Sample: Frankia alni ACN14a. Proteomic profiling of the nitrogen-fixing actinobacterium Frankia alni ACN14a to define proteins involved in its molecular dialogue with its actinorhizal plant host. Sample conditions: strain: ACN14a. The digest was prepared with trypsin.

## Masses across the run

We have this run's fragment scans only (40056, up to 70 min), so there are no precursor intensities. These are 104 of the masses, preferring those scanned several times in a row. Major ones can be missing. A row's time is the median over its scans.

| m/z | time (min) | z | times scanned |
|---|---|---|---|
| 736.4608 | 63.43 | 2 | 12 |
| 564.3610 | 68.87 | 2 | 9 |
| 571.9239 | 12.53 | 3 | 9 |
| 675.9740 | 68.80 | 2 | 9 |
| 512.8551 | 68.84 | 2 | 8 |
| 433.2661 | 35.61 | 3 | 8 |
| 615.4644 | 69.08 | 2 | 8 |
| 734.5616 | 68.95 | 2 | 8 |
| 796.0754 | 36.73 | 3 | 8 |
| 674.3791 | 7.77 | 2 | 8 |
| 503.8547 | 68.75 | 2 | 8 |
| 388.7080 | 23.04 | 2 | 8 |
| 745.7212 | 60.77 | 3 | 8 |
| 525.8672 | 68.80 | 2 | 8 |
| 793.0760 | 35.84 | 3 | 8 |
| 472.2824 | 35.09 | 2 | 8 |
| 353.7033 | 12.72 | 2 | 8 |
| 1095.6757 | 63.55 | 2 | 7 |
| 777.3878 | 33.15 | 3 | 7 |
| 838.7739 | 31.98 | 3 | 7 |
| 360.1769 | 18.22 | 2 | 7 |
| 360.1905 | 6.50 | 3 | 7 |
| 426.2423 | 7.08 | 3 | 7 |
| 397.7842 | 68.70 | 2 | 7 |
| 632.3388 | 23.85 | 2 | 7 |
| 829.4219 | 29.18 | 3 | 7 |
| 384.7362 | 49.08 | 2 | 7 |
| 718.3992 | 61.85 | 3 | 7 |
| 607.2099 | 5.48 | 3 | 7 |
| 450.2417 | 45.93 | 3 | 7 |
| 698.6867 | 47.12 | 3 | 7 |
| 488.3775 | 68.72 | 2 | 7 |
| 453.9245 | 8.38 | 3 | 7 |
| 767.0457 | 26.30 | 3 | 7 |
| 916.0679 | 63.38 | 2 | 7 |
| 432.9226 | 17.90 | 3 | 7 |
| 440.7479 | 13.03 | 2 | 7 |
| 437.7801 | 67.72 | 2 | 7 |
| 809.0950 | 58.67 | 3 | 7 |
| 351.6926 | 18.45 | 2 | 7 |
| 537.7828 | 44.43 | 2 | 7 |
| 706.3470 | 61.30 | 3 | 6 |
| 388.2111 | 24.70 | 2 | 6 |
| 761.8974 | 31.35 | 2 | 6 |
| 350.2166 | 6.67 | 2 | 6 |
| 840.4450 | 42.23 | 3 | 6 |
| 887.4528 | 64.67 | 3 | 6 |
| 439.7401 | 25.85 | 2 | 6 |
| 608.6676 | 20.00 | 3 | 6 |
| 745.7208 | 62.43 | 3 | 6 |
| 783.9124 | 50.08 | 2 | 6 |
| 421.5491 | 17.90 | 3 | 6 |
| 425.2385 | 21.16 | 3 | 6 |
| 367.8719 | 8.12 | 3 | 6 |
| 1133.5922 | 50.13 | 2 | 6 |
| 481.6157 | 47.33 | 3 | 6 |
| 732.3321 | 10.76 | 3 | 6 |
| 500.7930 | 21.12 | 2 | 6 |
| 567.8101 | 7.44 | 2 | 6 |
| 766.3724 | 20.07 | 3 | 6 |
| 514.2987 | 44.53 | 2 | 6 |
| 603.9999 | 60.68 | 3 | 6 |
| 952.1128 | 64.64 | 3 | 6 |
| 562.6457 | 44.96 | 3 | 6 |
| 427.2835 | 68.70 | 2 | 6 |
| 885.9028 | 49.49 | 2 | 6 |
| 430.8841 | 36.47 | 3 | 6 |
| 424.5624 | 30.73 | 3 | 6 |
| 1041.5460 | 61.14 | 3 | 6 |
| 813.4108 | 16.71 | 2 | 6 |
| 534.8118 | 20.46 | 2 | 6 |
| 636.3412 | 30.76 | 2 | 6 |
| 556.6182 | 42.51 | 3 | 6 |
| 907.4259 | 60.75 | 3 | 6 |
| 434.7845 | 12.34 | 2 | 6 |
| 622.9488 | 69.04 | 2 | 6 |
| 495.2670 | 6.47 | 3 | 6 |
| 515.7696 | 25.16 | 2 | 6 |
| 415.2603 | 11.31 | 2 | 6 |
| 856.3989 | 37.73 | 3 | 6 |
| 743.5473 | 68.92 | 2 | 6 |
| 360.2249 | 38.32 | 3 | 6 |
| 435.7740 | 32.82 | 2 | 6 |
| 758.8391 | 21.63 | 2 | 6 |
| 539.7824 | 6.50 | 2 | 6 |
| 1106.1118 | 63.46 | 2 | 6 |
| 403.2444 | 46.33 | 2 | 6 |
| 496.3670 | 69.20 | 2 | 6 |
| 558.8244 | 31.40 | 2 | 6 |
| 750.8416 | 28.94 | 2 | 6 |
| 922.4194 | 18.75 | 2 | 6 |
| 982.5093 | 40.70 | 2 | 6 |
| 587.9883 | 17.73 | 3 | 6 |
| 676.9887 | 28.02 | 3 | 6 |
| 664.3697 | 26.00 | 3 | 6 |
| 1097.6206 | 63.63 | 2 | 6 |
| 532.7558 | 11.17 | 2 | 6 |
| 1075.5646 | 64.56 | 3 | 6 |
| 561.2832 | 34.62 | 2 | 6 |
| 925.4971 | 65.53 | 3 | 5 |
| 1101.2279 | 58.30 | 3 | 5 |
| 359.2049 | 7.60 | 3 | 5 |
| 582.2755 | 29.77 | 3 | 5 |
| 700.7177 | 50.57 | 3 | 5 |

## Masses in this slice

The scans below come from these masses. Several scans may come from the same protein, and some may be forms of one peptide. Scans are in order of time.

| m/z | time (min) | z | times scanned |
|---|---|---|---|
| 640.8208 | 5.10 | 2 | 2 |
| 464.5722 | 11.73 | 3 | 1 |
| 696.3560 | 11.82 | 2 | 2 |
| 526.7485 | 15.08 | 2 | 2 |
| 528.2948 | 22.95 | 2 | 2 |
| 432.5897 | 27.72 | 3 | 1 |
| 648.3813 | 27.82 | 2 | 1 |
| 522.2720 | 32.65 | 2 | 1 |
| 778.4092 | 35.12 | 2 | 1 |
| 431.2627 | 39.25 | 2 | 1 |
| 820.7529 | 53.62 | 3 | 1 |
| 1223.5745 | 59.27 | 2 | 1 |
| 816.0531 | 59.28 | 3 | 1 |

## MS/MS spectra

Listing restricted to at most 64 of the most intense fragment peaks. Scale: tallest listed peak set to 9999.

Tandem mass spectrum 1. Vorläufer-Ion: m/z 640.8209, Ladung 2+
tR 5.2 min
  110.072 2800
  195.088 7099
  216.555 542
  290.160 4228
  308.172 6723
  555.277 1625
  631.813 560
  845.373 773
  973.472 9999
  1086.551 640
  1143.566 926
Annotated peaks:
973.472 → y9
1086.551 → y10
1143.566 → y11
195.088 → b2
308.172 → b3
290.160 → b3-18
631.813 → precursor-18^2+
110.072 → imm(H)
Candidate peptides:
* HGIPANSRDEGK (confidence 90%)

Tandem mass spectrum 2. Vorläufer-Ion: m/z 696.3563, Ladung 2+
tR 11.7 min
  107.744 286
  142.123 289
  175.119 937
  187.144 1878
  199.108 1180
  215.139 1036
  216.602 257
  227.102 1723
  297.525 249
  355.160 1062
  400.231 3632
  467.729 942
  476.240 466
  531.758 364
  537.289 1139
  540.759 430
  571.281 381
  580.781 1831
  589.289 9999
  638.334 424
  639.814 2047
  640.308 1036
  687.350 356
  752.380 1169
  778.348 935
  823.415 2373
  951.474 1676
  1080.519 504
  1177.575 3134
Annotated peaks:
175.119 → y1
400.231 → y3
537.289 → y4
638.334 → y5
752.380 → y6
823.415 → y7
951.474 → y8
476.240 → y8^2+
1080.519 → y9
540.759 → y9^2+
1177.575 → y10
589.289 → y10^2+
639.814 → y11^2+
215.139 → b2
467.729 → y8-17^2+
531.758 → y9-18^2+
580.781 → y10-17^2+
187.144 → a2
687.350 → precursor-18^2+
199.108 → int(TP)
227.102 → int(PE)
355.160 → int(PEQ)
Candidate peptides:
* ITPEQANTHPQR (confidence 99%)

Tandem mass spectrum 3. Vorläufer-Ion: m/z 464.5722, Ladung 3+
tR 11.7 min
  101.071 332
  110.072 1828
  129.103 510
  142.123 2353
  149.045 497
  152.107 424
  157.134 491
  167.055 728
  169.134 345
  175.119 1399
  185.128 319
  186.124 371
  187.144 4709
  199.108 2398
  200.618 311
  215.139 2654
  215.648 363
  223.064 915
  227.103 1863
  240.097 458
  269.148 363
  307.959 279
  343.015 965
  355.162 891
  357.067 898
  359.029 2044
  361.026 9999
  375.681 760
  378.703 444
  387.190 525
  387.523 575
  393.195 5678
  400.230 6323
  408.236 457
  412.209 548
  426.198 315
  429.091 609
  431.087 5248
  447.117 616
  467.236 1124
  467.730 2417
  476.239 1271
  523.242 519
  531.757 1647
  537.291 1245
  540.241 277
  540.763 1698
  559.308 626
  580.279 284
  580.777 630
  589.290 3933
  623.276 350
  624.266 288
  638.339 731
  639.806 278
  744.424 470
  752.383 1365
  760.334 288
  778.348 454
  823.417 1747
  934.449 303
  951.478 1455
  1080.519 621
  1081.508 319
Same neutral mass as scan 2, in a different charge state and at about the same time. The peaks in common include that scan's y6, y7, y8, y8^2+, y9, y9^2+, y10^2+ and y11^2+.
Annotated peaks:
175.119 → y1
400.230 → y3
200.618 → y3^2+
537.291 → y4
269.148 → y4^2+
638.339 → y5
752.383 → y6
823.417 → y7
412.209 → y7^2+
951.478 → y8
476.239 → y8^2+
1080.519 → y9
540.763 → y9^2+
589.290 → y10^2+
393.195 → y10^3+
639.806 → y11^2+
215.139 → b2
934.449 → y8-17
467.236 → y8-18^2+
467.730 → y8-17^2+
531.757 → y9-18^2+
580.279 → y10-18^2+
580.777 → y10-17^2+
187.144 → a2
199.108 → int(TP)
227.103 → int(PE)
355.162 → int(PEQ)
426.198 → int(PEQA)
540.241 → int(PEQAN)
101.071 → imm(Q)
110.072 → imm(H)
Candidate peptides:
* ITPEQANTHPQR (confidence 99%)

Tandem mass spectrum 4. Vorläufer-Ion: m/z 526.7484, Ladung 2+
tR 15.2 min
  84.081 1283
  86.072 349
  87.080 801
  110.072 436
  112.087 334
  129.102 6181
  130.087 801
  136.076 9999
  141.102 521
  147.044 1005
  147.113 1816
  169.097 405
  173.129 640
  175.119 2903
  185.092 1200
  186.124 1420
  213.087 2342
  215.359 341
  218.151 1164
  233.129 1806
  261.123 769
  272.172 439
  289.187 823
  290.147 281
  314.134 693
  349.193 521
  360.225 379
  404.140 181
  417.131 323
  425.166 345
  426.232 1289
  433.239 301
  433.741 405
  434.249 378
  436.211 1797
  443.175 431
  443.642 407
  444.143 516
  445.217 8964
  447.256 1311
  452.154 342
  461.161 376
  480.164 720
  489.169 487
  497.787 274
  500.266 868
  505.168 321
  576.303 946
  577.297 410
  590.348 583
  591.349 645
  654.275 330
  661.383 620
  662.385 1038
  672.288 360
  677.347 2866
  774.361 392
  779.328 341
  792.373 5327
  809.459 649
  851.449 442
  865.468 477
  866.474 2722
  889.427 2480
Annotated peaks:
147.113 → y1
218.151 → y2
289.187 → y3
360.225 → y4
447.256 → y5
576.303 → y6
677.347 → y7
792.373 → y8
889.427 → y9
445.217 → y9^2+
261.123 → b2
129.102 → y1-18
130.087 → y1-17
774.361 → y8-18
436.211 → y9-18^2+
233.129 → a2
185.092 → int(PD-28)
213.087 → int(PD)
314.134 → int(PDT)
443.175 → int(PDTE)
84.081 → imm(K-17)
136.076 → imm(Y)
Candidate peptides:
* YPDTESAAAK (confidence 99%)

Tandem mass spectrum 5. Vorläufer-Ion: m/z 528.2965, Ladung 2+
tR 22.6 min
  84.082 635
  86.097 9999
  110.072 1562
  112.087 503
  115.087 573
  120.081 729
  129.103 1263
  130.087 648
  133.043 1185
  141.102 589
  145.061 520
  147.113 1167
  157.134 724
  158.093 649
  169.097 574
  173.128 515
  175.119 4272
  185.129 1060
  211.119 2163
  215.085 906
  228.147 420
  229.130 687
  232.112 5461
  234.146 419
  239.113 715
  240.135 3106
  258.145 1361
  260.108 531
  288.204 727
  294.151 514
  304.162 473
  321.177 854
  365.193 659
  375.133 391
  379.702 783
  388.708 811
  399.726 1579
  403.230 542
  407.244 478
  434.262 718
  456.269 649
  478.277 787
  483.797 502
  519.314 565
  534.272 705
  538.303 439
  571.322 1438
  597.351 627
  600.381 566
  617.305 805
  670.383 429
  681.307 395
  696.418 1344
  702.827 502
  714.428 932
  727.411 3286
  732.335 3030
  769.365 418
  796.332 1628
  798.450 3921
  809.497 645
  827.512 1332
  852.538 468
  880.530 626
Annotated peaks:
147.113 → y1
234.146 → y2
321.177 → y3
434.262 → y4
571.322 → y5
670.383 → y6
727.411 → y7
798.450 → y8
399.726 → y8^2+
456.269 → y9^2+
145.061 → b2
258.145 → b3
129.103 → y1-18
130.087 → y1-17
240.135 → b3-18
157.134 → int(IA-28)
185.129 → int(IA)
365.193 → int(AGVH)
84.082 → imm(K-17)
86.097 → imm(L/I)
110.072 → imm(H)
Candidate peptides:
* GSIAGVHLSSK (confidence 99%)
Looks chimeric with: ARLNAAVIAR (2+), giving y1 175.119, b2 228.147, b6 597.351, y6 600.381, b7 696.418, y7 714.428, b8 809.497, y8 827.512

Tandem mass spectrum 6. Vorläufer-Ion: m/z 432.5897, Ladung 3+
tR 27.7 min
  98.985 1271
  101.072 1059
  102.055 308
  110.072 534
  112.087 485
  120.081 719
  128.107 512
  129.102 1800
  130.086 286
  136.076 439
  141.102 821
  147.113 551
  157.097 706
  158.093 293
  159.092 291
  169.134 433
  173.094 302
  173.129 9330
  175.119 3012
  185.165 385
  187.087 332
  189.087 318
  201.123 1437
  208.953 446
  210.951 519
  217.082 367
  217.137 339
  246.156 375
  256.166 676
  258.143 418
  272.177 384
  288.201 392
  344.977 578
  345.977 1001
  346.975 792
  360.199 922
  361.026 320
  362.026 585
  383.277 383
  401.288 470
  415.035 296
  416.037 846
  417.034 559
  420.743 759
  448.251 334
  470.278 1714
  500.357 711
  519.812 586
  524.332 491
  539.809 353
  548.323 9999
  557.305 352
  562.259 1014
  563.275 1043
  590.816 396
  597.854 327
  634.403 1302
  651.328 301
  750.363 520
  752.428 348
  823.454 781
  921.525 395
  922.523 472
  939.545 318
Annotated peaks:
175.119 → y1
420.743 → y7^2+
939.545 → y8
470.278 → y8^2+
519.812 → y9^2+
548.323 → y10^2+
597.854 → y11^2+
201.123 → b2
258.143 → b3
158.093 → y1-17
524.332 → y4-17
823.454 → y7-17
922.523 → y8-17
539.809 → y10-17^2+
173.129 → a2
129.102 → int(VG-28)
157.097 → int(VG)
256.166 → int(VGV)
112.087 → imm(R-17)
Candidate peptides:
* TVGVVANNPLRR (confidence 99%)

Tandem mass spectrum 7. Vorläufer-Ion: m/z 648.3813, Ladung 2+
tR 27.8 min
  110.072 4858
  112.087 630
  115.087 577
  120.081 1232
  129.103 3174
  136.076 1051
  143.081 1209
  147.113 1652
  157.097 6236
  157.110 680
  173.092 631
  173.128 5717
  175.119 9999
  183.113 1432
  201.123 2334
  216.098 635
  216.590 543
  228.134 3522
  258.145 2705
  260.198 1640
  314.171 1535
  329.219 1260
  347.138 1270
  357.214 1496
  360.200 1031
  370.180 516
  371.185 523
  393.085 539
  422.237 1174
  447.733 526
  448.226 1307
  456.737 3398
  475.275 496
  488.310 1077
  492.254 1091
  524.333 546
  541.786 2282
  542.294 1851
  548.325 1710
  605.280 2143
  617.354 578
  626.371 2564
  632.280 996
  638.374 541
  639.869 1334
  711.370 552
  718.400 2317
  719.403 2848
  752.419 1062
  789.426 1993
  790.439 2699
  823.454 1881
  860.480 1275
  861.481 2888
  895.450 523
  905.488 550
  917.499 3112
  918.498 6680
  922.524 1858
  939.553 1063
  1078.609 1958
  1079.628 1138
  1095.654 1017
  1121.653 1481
Same neutral mass as scan 6, in a different charge state and at about the same time. Shared peaks include that scan's b2, b3, y1, y8 and y10^2+.
Annotated peaks:
175.119 → y1
939.553 → y8
1095.654 → y10
548.325 → y10^2+
201.123 → b2
258.145 → b3
357.214 → b4
1121.653 → b11
157.110 → y1-18
524.333 → y4-17
638.374 → y5-17
752.419 → y6-17
823.454 → y7-17
922.524 → y8-17
1078.609 → y10-17
183.113 → b2-18
173.128 → a2
329.219 → a4
639.869 → precursor-17^2+
112.087 → imm(R-17)
Candidate peptides:
* TVGVVANNPLRR (confidence 90%)

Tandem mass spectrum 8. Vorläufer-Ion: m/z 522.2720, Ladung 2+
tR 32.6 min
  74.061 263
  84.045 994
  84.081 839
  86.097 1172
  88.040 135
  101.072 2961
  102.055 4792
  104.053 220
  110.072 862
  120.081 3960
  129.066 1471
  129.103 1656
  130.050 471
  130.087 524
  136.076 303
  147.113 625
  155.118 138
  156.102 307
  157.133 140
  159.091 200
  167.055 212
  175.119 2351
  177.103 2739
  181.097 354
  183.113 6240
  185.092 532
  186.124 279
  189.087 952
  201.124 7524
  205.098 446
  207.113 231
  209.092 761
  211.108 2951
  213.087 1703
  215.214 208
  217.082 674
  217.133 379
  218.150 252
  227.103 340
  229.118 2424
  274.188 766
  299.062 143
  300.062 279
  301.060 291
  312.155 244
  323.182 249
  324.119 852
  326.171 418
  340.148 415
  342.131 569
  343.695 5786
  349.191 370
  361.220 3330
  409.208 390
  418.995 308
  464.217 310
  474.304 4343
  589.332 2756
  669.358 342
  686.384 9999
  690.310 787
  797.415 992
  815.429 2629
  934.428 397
Annotated peaks:
175.119 → y1
274.188 → y2
361.220 → y3
474.304 → y4
589.332 → y5
686.384 → y6
343.695 → y6^2+
815.429 → y7
229.118 → b2
669.358 → y6-17
797.415 → y7-18
211.108 → b2-18
340.148 → b3-18
102.055 → a1
201.124 → a2
185.092 → int(PD-28)
209.092 → int(EP-18)
213.087 → int(PD)
227.103 → int(EP)
324.119 → int(EPD-18)
326.171 → int(VEP)
342.131 → int(EPD)
84.045 → imm(E-18)
86.097 → imm(L/I)
88.040 → imm(D)
Candidate peptides:
* EVEPDLSVR (confidence 99%)

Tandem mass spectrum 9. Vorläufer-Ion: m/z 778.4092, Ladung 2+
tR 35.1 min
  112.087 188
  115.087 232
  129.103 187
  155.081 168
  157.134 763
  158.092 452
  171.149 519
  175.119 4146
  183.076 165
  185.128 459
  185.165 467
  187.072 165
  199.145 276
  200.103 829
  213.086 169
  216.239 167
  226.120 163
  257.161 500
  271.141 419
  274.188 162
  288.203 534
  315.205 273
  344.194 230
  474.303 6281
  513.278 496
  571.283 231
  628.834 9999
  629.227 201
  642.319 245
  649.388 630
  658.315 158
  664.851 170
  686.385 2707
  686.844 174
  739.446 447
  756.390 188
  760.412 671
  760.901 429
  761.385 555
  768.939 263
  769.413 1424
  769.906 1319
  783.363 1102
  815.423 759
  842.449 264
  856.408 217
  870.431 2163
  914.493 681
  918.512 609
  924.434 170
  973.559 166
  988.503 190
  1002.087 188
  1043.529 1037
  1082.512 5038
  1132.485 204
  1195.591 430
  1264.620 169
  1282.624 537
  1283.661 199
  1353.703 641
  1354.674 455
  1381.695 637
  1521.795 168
Against scan 8, the neutral mass is about 512.27 Da heavier. The peaks in common include that scan's y1, y2, y4, y6 and y7.
Annotated peaks:
175.119 → y1
274.188 → y2
474.303 → y4
686.385 → y6
815.423 → y7
914.493 → y8
1043.529 → y9
628.834 → y11^2+
185.128 → b2
513.278 → b5
642.319 → b6
870.431 → b8
1082.512 → b10
1195.591 → b11
1282.624 → b12
1381.695 → b13
158.092 → y1-17
257.161 → y2-17
344.194 → y3-17
1264.620 → b12-18
157.134 → a2
1353.703 → a13
213.086 → int(PD)
112.087 → imm(R-17)
Candidate peptides:
* ALDGREVEPDLSVR (confidence 99%)

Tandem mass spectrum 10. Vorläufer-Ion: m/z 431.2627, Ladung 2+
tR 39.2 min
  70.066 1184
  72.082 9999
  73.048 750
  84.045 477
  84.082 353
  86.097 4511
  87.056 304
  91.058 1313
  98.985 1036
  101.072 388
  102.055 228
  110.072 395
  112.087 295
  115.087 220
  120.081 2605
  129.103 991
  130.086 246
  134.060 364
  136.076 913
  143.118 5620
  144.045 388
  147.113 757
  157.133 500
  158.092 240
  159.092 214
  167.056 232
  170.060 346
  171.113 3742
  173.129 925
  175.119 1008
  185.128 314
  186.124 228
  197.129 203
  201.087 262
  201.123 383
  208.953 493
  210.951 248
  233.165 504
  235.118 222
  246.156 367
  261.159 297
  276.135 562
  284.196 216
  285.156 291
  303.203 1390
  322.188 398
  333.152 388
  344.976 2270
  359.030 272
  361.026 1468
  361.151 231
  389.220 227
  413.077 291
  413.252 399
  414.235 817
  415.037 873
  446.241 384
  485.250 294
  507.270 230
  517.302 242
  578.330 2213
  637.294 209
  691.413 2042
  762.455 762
Annotated peaks:
147.113 → y1
303.203 → y3
578.330 → y5
691.413 → y6
762.455 → y7
171.113 → b2
284.196 → b3
129.103 → y1-18
130.086 → y1-17
414.235 → y4-17
413.252 → b4-18
143.118 → a2
157.133 → int(AL-28)
185.128 → int(AL)
233.165 → int(LF-28)
261.159 → int(LF)
276.135 → int(FQ)
285.156 → int(QGV)
389.220 → int(LFQ)
446.241 → int(LFQG)
72.082 → imm(V)
84.045 → imm(Q-17)
84.082 → imm(K-17)
86.097 → imm(L/I)
101.072 → imm(Q)
120.081 → imm(F)
Candidate peptides:
* VALFQGVK (confidence 99%)

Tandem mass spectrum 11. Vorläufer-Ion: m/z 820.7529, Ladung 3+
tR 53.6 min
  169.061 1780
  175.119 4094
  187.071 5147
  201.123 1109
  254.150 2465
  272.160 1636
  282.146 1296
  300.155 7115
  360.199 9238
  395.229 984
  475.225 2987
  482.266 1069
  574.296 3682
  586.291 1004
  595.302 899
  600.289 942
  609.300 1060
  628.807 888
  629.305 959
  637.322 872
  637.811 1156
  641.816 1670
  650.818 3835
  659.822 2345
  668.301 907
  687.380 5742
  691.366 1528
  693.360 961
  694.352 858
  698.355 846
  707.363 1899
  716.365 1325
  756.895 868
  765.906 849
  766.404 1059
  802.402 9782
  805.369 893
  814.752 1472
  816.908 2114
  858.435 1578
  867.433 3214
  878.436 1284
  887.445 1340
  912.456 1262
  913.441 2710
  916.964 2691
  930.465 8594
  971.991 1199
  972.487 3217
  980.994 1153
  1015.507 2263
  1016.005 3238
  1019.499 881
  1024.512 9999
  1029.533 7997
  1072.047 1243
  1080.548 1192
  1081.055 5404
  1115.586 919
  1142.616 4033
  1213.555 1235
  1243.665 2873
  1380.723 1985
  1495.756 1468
Annotated peaks:
175.119 → y1
360.199 → y3
475.225 → y4
574.296 → y5
687.380 → y6
802.402 → y7
930.465 → y8
1029.533 → y9
1142.616 → y10
1243.665 → y11
1380.723 → y12
1495.756 → y13
816.908 → y14^2+
867.433 → y15^2+
916.964 → y16^2+
980.994 → y17^2+
1024.512 → y18^2+
1081.055 → y19^2+
187.071 → b2
300.155 → b3
609.300 → b11^2+
659.822 → b12^2+
716.365 → b13^2+
765.906 → b14^2+
887.445 → b16^2+
912.456 → y8-18
913.441 → y8-17
858.435 → y15-18^2+
971.991 → y17-18^2+
972.487 → y17-17^2+
1015.507 → y18-18^2+
1016.005 → y18-17^2+
1072.047 → y19-18^2+
169.061 → b2-18
282.146 → b3-18
395.229 → b4-18
482.266 → b5-18
600.289 → b11-18^2+
650.818 → b12-18^2+
707.363 → b13-18^2+
756.895 → b14-18^2+
878.436 → b16-18^2+
272.160 → a3
814.752 → precursor-18^3+
201.123 → int(LS)
766.404 → b14^2+ isotope
Candidate peptides:
* EGILSQVTHDHTLVQDLVDQGR (confidence 99%)

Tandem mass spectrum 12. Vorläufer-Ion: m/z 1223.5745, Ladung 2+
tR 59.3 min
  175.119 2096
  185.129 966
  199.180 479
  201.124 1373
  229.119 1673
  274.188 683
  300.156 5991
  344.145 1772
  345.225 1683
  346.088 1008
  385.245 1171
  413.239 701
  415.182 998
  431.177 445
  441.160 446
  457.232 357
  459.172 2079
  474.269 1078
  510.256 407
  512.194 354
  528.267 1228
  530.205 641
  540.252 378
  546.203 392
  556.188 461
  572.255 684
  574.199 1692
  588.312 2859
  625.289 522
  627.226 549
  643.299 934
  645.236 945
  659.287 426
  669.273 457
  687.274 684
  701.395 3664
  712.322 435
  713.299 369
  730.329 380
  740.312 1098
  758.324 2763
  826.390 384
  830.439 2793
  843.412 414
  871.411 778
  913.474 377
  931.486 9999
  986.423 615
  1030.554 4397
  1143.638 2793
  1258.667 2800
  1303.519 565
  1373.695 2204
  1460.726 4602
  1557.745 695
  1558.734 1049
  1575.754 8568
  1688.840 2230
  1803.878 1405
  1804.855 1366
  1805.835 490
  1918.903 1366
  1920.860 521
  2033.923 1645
Annotated peaks:
175.119 → y1
274.188 → y2
345.225 → y3
474.269 → y4
588.312 → y5
701.395 → y6
830.439 → y7
931.486 → y8
1030.554 → y9
1143.638 → y10
1258.667 → y11
1373.695 → y12
1460.726 → y13
1575.754 → y14
1688.840 → y15
1803.878 → y16
1918.903 → y17
2033.923 → y18
185.129 → b2
300.156 → b3
413.239 → b4
528.267 → b5
643.299 → b6
758.324 → b7
871.411 → b8
1303.519 → b12
913.474 → y8-18
1557.745 → y14-18
1558.734 → y14-17
510.256 → b5-18
625.289 → b6-18
740.312 → b7-18
385.245 → a4
730.329 → a7
843.412 → a8
201.124 → int(VT)
229.119 → int(DL)
344.145 → int(DLD)
346.088 → int(DDD)
415.182 → int(ADLD)
431.177 → int(DIDS)
459.172 → int(DLDD)
Candidate peptides:
* LADLDDDIDSDDLVTELNEAVR (confidence 99%)

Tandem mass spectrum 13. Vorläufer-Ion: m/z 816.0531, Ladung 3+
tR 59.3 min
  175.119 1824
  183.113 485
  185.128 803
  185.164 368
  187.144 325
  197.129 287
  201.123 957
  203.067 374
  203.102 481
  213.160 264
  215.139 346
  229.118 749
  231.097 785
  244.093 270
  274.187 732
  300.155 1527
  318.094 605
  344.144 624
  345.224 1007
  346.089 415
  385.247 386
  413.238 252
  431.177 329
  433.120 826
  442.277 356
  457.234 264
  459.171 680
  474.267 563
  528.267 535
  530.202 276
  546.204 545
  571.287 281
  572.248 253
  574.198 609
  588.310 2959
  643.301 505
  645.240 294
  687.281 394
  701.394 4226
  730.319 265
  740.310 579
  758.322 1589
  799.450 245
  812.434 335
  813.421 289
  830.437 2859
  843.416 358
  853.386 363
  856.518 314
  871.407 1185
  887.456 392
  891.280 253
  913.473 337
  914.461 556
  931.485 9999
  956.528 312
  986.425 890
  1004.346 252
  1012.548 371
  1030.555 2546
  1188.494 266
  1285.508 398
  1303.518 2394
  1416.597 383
The same neutral mass as scan 12, in a different charge state and at about the same time. Recurring here: scan 12's y2, y3, y4, y5, y6, y7, y8 and y9.
Annotated peaks:
175.119 → y1
274.187 → y2
345.224 → y3
474.267 → y4
588.310 → y5
701.394 → y6
830.437 → y7
931.485 → y8
1030.555 → y9
185.128 → b2
300.155 → b3
413.238 → b4
528.267 → b5
758.322 → b7
871.407 → b8
986.425 → b9
1188.494 → b11
1303.518 → b12
1416.597 → b13
571.287 → y5-17
812.434 → y7-18
913.473 → y8-18
914.461 → y8-17
1012.548 → y9-18
740.310 → b7-18
853.386 → b8-18
1285.508 → b12-18
385.247 → a4
183.113 → int(VT-18)
185.164 → int(LV-28)
201.123 → int(VT)
203.067 → int(DS)
203.102 → int(TE-28)
213.160 → int(LV)
229.118 → int(DL)
231.097 → int(TE)
244.093 → int(NE)
318.094 → int(DSD)
344.144 → int(DLD)
346.089 → int(DDD)
431.177 → int(DIDS)
433.120 → int(DSDD)
459.171 → int(DLDD)
Candidate peptides:
* LADLDDDIDSDDLVTELNEAVR (confidence 99%)

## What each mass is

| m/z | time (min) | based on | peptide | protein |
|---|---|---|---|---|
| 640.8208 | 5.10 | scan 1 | HGIPANSRDEGK | pphA |
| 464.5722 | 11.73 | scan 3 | ITPEQANTHPQR | pphA |
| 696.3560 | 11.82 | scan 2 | ITPEQANTHPQR | pphA |
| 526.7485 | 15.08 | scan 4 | YPDTESAAAK | pphA |
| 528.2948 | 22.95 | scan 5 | GSIAGVHLSSK | pphA |
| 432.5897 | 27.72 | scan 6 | TVGVVANNPLRR | pccB |
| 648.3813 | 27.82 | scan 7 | TVGVVANNPLRR | pccB |
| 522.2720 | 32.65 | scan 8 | EVEPDLSVR | pphA |
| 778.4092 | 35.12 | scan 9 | ALDGREVEPDLSVR | pphA |
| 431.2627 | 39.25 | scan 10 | VALFQGVK | pphA |
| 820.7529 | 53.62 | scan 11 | EGILSQVTHDHTLVQDLVDQGR | pphA |
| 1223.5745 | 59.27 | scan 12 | LADLDDDIDSDDLVTELNEAVR | pphA |
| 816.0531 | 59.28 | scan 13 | LADLDDDIDSDDLVTELNEAVR | pphA |

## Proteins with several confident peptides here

- Scans 1, 2, 3, 4, 5, 8, 9, 10, 11, 12 and 13: 9 peptides of Serine/threonine specific protein phosphatase (pphA, Q0RB14). These scans cover residues 22-43, 91-124, 130-143, 240-249, 328-346 and 367-378 of its 444 residues.